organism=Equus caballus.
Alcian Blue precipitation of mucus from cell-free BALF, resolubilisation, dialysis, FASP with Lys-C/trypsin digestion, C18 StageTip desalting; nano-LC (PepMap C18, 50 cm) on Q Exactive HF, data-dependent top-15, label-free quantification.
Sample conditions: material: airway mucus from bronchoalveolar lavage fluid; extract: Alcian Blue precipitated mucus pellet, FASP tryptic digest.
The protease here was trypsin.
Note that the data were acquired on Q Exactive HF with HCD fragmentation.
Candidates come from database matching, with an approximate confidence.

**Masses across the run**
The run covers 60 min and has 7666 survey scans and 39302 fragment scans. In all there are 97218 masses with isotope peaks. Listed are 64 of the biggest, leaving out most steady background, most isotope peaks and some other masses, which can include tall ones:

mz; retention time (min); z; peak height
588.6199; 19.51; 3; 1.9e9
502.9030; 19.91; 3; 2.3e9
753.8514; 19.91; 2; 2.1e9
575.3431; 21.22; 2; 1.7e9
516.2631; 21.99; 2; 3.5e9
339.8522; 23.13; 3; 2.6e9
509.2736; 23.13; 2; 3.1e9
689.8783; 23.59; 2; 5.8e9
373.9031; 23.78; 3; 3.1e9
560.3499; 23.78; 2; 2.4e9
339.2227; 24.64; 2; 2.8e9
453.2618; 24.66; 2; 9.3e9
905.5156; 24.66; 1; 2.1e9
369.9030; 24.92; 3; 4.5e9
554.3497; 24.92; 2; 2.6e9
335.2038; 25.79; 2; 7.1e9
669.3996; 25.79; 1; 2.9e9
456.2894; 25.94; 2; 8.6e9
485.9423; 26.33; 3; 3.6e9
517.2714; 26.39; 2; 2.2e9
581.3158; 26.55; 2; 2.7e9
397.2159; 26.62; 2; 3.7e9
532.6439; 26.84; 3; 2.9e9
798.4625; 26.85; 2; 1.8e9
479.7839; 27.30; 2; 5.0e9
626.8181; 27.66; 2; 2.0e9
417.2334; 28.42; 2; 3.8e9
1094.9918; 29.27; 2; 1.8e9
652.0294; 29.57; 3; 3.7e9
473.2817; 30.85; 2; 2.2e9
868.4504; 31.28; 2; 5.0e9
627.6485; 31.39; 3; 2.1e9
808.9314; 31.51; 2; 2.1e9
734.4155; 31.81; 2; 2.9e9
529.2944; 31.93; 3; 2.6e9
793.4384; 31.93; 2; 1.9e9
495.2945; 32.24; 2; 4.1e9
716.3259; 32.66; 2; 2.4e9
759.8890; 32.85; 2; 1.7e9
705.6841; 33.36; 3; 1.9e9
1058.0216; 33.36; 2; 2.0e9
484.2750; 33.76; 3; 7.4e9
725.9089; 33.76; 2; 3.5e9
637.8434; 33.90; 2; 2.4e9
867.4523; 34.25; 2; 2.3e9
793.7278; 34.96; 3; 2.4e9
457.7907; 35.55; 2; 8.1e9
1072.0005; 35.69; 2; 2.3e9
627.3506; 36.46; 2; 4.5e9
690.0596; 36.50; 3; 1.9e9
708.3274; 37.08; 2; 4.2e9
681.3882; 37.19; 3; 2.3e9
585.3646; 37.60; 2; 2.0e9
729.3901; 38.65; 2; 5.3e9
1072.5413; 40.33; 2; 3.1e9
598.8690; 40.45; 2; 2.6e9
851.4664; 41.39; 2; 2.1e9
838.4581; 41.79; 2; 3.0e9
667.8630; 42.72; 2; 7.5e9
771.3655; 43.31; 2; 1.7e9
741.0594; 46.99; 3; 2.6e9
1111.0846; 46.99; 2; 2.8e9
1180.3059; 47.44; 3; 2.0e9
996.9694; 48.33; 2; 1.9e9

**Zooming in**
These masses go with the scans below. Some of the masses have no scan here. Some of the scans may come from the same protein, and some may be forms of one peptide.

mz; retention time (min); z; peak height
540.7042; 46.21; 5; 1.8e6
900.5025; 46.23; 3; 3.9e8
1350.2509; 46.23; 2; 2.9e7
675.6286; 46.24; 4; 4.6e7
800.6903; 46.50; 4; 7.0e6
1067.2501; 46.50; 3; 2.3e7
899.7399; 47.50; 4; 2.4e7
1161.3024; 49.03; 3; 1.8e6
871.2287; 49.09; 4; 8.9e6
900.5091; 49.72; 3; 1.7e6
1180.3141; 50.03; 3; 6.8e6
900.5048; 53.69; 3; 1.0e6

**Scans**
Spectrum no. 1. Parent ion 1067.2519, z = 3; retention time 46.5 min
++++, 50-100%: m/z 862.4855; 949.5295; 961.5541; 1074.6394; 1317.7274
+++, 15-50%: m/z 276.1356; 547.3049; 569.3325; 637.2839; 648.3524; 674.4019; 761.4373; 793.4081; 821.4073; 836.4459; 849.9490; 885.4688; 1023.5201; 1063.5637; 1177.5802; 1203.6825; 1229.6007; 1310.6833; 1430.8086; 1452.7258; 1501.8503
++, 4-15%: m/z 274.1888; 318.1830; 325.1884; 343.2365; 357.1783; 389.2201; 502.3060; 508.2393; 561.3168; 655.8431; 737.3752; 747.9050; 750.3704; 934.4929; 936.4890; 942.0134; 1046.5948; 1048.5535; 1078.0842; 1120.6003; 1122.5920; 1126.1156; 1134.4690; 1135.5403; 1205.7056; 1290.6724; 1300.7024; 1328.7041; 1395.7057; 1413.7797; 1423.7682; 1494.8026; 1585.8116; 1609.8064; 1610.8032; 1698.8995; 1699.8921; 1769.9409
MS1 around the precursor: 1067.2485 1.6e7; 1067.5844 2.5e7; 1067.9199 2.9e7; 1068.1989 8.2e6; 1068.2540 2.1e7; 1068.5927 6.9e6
Interpretation: FQPQVHVLPPPSEELALNELVTLTC(cam)LVR
How sure: 0.99
From: Ig-like domain-containing protein (A0A9L0SDG9)
Peak labels:
274.19: y2
276.14: b2
325.19: internal PQV
357.18: internal LNE
508.24: internal PPPSE
547.30: y4
561.32: internal PQVHV
637.28: internal PPPSEE
648.35: y5
674.40: internal PQVHVL
737.38: b6
761.44: y6
793.41: b14++
836.45: b7
849.95: b15++
862.49: y7
885.47: b16++
942.01: b17++
949.53: b8
961.55: y8
1063.56: b19++
1074.64: y9
1126.12: y20++
1203.68: y10
1317.73: y11
1413.78: y12-NH3
1430.81: y12
1501.85: y13
1585.81: b14
1698.90: b15
1699.89: b15 13C
1769.94: b16

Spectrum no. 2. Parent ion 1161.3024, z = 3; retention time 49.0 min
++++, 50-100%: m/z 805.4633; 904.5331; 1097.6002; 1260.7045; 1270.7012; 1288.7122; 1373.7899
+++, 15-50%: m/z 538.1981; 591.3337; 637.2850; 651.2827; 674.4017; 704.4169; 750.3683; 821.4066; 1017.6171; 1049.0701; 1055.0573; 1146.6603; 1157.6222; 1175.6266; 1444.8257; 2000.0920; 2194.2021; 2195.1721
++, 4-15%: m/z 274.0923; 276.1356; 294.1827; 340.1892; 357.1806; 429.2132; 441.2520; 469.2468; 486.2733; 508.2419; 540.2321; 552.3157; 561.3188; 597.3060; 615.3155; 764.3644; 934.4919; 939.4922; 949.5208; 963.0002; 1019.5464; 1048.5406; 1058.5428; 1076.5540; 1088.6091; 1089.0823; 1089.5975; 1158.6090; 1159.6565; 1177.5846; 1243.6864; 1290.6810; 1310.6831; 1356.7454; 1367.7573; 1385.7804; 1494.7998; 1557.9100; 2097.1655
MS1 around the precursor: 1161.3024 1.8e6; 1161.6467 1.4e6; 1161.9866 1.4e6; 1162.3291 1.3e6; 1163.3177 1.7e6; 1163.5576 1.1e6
Interpretation: EPLFQPQVHVLPPPSEELALNELVTLTCLVR
How sure: 0.99
From: Ig-like domain-containing protein (A0A9L0SDG9)
Peak labels:
276.14: internal FQ
340.19: b3
357.18: internal LNE
469.25: b4-H2O
486.27: internal PLFQ
508.24: internal PPPSE
540.23: internal PPSEE
561.32: internal PQVHV
591.33: y5
597.31: b5-H2O
615.32: b5
637.29: internal PPPSEE
674.40: internal PQVHVL
704.42: y6
805.46: y7
904.53: y8
939.49: b8
963.00: b17++
1017.62: y9
1019.55: b18++
1049.07: y19++
1055.06: b19++
1058.54: b9-H2O
1076.55: b9
1089.08: y20-NH3++
1097.60: y20++
1146.66: y10
1157.62: b10-H2O
1158.61: b10-NH3
1175.63: b10
1243.69: y11-NH3
1260.70: y11
1270.70: b11-H2O
1288.71: b11
1367.76: b12-H2O
1373.79: y12
1444.83: y13
1557.91: y14
2000.09: y18
2194.20: y20

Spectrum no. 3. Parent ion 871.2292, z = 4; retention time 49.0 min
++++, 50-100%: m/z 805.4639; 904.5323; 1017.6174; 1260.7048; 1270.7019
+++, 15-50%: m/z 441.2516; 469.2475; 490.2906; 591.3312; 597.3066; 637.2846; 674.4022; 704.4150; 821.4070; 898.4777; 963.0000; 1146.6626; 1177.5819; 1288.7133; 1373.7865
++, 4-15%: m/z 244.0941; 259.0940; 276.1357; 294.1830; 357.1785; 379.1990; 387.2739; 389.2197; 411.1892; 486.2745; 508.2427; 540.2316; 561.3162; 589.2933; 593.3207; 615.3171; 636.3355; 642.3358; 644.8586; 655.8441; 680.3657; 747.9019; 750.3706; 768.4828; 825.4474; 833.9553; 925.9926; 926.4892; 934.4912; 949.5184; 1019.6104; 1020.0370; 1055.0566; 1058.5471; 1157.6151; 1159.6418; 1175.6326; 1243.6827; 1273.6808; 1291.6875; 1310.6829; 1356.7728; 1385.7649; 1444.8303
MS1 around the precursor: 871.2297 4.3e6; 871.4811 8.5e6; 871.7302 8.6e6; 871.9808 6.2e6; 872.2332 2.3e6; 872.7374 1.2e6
The same neutral mass as scan 2, at another charge and at about the same time. Shared peaks include scan 2's y6, y7, y8, y9, y10, y11, y12 and y13.
Interpretation: EPLFQPQVHVLPPPSEELALNELVTLTCLVR
How sure: 0.99
From: Ig-like domain-containing protein (A0A9L0SDG9)
Peak labels:
244.09: internal NE
259.09: internal EE
276.14: internal FQ
357.18: internal LNE
379.20: internal PPPS
387.27: y3
389.22: internal LFQ
411.19: internal PPSE
469.25: b4-H2O
486.27: internal PLFQ
508.24: internal PPPSE
540.23: internal PPSEE
561.32: internal PQVHV
591.33: y5
597.31: b5-H2O
615.32: b5
637.28: internal PPPSEE
644.86: b11++
674.40: internal PQVHVL
704.42: y6
805.46: y7
825.45: b15-NH3++
833.96: b15++
898.48: b16++
904.53: y8
963.00: b17++
1017.62: y9
1055.06: b19++
1058.55: b9-H2O
1146.66: y10
1157.62: b10-H2O
1175.63: b10
1243.68: y11-NH3
1260.70: y11
1270.70: b11-H2O
1288.71: b11
1356.77: y12-NH3
1373.79: y12
1385.76: b12
1444.83: y13

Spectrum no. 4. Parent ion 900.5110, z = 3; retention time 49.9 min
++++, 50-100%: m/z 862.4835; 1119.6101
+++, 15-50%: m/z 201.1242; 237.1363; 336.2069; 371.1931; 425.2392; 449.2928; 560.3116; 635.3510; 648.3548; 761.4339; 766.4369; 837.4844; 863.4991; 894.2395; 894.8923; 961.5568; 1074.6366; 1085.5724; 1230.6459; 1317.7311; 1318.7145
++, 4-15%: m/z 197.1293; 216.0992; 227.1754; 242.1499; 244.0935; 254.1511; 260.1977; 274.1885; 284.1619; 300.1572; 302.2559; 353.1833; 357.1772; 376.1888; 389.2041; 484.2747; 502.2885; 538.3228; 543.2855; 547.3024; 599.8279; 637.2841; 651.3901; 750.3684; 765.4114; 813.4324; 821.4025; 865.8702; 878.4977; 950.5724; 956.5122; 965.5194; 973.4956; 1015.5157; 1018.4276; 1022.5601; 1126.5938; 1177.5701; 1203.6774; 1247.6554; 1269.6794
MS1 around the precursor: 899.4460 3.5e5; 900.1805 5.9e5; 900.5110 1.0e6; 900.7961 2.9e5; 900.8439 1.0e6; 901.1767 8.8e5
Relative to scan 1, this peptide measures about 500.22 Da lighter. The peaks in common include scan 1's y4, y5, y6, y7, y8, y9, y10 and y11. Shifted by that mass, divided by the ion's charge: scan 1's b14 to 1085.57 (b10 here), b14++ to 543.29 (b10++ here), b15++ to 599.83 (b11++ here), b16++ to 635.35 (b12++ here).
Interpretation: VHVLPPPSEELALNELVTLTC(cam)LVR
How sure: 0.90
From: Ig-like domain-containing protein (A0A9L0SDG9)
Peak labels:
237.14: b2
274.19: y2
336.21: b3
357.18: internal LNE
449.29: b4
543.29: b10++
547.30: y4
599.83: b11++
635.35: b12++
637.28: internal PPPSEE
648.35: y5
761.43: y6
813.43: b15++
862.48: y7
863.50: y15-H2O++
956.51: b9
961.56: y8
1074.64: y9
1085.57: b10
1203.68: y10
1269.68: b12
1317.73: y11

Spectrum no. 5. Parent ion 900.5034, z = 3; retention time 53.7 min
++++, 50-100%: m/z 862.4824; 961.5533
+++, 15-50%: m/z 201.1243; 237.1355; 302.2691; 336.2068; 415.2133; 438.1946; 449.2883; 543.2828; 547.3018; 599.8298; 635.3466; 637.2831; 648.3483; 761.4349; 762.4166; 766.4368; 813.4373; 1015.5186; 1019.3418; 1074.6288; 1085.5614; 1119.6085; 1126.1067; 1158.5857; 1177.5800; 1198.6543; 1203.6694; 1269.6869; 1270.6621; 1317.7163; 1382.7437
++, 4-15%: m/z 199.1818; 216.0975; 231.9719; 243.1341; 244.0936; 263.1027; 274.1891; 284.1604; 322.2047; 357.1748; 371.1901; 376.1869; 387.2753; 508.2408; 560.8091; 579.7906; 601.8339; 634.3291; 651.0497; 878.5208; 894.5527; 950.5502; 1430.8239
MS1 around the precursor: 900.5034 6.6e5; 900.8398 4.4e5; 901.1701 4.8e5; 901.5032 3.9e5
Same precursor as scan 4, but 4 min later. The peaks in common include that scan's y4, y5, y6, y7, y8, y9, y10 and y11.
Interpretation: VHVLPPPSEELALNELVTLTC(cam)LVR
How sure: 0.99
From: Ig-like domain-containing protein (A0A9L0SDG9)
Peak labels:
201.12: internal VT
216.10: internal NE-CO
237.14: b2
243.13: internal EL
244.09: internal NE
274.19: y2
322.20: b6++
336.21: b3
357.17: internal LNE
387.28: y3
449.29: b4
508.24: internal PPPSE
543.28: b10++
547.30: y4
599.83: b11++
635.35: b12++
637.28: internal PPPSEE
648.35: y5
761.43: y6
813.44: b15++
862.48: y7
961.55: y8
1074.63: y9
1085.56: b10
1126.11: y20++
1198.65: b11
1203.67: y10
1269.69: b12
1317.72: y11
1382.74: b13
1430.82: y12

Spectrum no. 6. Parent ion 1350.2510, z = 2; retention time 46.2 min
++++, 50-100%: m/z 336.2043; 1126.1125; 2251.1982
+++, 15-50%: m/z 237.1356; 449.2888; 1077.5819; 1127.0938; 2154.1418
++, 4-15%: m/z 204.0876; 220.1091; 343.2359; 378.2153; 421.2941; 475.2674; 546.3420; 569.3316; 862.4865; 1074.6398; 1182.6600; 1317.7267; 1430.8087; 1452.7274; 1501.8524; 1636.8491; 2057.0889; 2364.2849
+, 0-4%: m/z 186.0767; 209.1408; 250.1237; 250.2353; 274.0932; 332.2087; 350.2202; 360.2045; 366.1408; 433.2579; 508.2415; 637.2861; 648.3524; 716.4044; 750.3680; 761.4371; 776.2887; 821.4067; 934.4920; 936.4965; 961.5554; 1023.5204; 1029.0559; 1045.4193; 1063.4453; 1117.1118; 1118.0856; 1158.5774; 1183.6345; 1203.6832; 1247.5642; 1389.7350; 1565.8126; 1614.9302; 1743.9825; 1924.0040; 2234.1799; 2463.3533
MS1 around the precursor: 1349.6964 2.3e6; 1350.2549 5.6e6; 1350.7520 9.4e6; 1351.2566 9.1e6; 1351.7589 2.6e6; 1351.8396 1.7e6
Same neutral mass as scan 5, in a different charge state, but 8 min earlier. Shared peaks include that scan's y6, y7, y8, y9, y10, y11, y12 and y20++.
Interpretation: VHVLPPPSEELALNELVTLTC(cam)LVR
How sure: 0.99
From: Ig-like domain-containing protein (A0A9L0SDG9)
Peak labels:
209.14: a2
237.14: b2
336.20: b3
350.22: internal HVL
421.29: a4
449.29: b4
508.24: internal PPPSE
546.34: b5
637.29: internal PPPSEE
648.35: y5
761.44: y6
862.49: y7
961.56: y8
1029.06: y18++
1074.64: y9
1077.58: y19++
1117.11: y20-H2O++
1126.11: y20++
1182.66: y21++
1203.68: y10
1317.73: y11
1430.81: y12
1501.85: y13
1614.93: y14
1743.98: y15
2057.09: y18
2154.14: y19
2234.18: y20-NH3
2251.20: y20
2364.28: y21
2463.35: y22

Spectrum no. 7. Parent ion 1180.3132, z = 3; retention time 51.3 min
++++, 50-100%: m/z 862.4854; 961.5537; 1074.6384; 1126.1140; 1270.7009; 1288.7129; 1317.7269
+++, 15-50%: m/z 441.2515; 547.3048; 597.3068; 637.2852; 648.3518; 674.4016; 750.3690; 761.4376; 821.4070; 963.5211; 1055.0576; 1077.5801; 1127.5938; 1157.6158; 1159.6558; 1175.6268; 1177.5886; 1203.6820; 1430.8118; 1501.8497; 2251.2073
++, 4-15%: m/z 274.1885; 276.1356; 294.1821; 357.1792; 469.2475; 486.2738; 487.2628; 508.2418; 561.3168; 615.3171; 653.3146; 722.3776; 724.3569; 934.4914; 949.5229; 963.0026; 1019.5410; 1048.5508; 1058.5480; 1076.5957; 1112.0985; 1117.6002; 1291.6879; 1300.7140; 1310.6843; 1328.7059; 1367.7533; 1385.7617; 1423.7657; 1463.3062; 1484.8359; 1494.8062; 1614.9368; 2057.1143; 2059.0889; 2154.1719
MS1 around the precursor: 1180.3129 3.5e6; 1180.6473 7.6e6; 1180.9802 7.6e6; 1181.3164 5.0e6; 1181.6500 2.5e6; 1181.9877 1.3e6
Relative to scan 3, the neutral mass is about 57.03 Da heavier. Recurring here: that scan's b5, b10, b11, b12, b17++ and b19++. Shifted by that mass: that scan's y5 to 648.35, y6 to 761.44, y7 to 862.49, y8 to 961.55, y9 to 1074.64.
Interpretation: EPLFQPQVHVLPPPSEELALNELVTLTC(cam)LVR
How sure: 0.99
From: Ig-like domain-containing protein (A0A9L0SDG9)
Peak labels:
274.19: y2
276.14: internal FQ
357.18: internal LNE
469.25: b4-H2O
486.27: internal PLFQ
487.26: b4
508.24: internal PPPSE
547.30: y4
561.32: internal PQVHV
597.31: b5-H2O
615.32: b5
637.29: internal PPPSEE
648.35: y5
653.31: internal PPSEEL
674.40: internal PQVHVL
761.44: y6
862.49: y7
961.55: y8
963.00: b17++
1019.54: b18++
1055.06: b19++
1058.55: b9-H2O
1074.64: y9
1077.58: y19++
1117.60: y20-NH3++
1126.11: y20++
1157.62: b10-H2O
1175.63: b10
1203.68: y10
1270.70: b11-H2O
1288.71: b11
1300.71: y23++
1317.73: y11
1367.75: b12-H2O
1385.76: b12
1430.81: y12
1501.85: y13
1614.94: y14
2057.11: y18
2154.17: y19
2251.21: y20

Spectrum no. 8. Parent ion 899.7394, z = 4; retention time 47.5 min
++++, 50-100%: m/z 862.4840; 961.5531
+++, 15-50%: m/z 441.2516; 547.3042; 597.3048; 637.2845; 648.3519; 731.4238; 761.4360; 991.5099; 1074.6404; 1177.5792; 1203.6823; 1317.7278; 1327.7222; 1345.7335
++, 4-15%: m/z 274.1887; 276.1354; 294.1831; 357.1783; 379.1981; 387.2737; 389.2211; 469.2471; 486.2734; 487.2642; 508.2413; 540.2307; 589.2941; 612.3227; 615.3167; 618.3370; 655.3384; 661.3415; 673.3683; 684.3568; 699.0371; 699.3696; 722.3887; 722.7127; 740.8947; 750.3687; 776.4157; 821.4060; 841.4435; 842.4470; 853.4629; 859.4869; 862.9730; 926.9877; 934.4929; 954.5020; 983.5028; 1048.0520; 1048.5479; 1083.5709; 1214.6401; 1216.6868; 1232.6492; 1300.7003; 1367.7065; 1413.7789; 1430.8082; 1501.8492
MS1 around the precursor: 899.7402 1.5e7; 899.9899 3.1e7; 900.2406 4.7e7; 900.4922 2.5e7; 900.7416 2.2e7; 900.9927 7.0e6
Against scan 7, the neutral mass is about 57.01 Da heavier. Recurring here: scan 7's y6, y7, y8, y9, y10, y11, y12 and y13. Moved by the same mass, divided by the ion's charge: that scan's b10 to 1232.65, b11 to 1345.73, b17++ to 991.51, b18++ to 1048.05, b19++ to 1083.57.
Interpretation: EPLFQPQVH(cam)VLPPPSEELALNELVTLTC(cam)LVR
How sure: 0.70
Alternative assignments: none of these, 0.30
From: Ig-like domain-containing protein (A0A9L0SDG9), if the peptide is right
Peak labels:
274.19: y2
276.14: internal FQ
357.18: internal LNE
379.20: internal PPPS
387.27: y3
389.22: internal LFQ
469.25: b4-H2O
486.27: internal PLFQ
508.24: internal PPPSE
540.23: internal PPSEE
547.30: y4
597.30: b5-H2O
615.32: b5
618.34: internal PQVH(cam)V
637.28: internal PPPSEE
648.35: y5
673.37: b11++
731.42: internal PQVH(cam)VL
761.44: y6
853.46: b15-H2O++
862.48: y7
926.99: b16++
961.55: y8
991.51: b17++
1048.05: b18++
1048.55: b18++ 13C
1074.64: y9
1083.57: b19++
1203.68: y10
1214.64: b10-H2O
1232.65: b10
1300.70: y11-NH3
1317.73: y11
1327.72: b11-H2O
1345.73: b11
1413.78: y12-NH3
1430.81: y12
1501.85: y13

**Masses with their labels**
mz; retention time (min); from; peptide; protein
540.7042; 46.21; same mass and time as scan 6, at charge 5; VHVLPPPSEELALNELVTLTC(cam)LVR; Ig-like domain-containing protein (A0A9L0SDG9)
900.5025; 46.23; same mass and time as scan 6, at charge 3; VHVLPPPSEELALNELVTLTC(cam)LVR; Ig-like domain-containing protein (A0A9L0SDG9)
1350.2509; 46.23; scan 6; VHVLPPPSEELALNELVTLTC(cam)LVR; Ig-like domain-containing protein (A0A9L0SDG9)
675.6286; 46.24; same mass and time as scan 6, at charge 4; VHVLPPPSEELALNELVTLTC(cam)LVR; Ig-like domain-containing protein (A0A9L0SDG9)
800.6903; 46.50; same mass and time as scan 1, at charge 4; FQPQVHVLPPPSEELALNELVTLTC(cam)LVR; Ig-like domain-containing protein (A0A9L0SDG9)
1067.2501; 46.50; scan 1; FQPQVHVLPPPSEELALNELVTLTC(cam)LVR; Ig-like domain-containing protein (A0A9L0SDG9)
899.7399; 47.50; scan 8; EPLFQPQVH(cam)VLPPPSEELALNELVTLTC(cam)LVR (uncertain); Ig-like domain-containing protein (A0A9L0SDG9), if the peptide is right
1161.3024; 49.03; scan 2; EPLFQPQVHVLPPPSEELALNELVTLTCLVR; Ig-like domain-containing protein (A0A9L0SDG9)
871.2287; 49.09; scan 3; EPLFQPQVHVLPPPSEELALNELVTLTCLVR; Ig-like domain-containing protein (A0A9L0SDG9)
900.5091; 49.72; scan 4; VHVLPPPSEELALNELVTLTC(cam)LVR; Ig-like domain-containing protein (A0A9L0SDG9)
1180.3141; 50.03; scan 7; EPLFQPQVHVLPPPSEELALNELVTLTC(cam)LVR; Ig-like domain-containing protein (A0A9L0SDG9)
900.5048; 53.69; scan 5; VHVLPPPSEELALNELVTLTC(cam)LVR; Ig-like domain-containing protein (A0A9L0SDG9)

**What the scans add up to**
- Scans 1, 2, 3, 4, 5, 6 and 7: 3 peptides of Ig-like domain-containing protein (A0A9L0SDG9). These scans cover residues 255-285 of its 385 residues. Scan 8 may belong here too.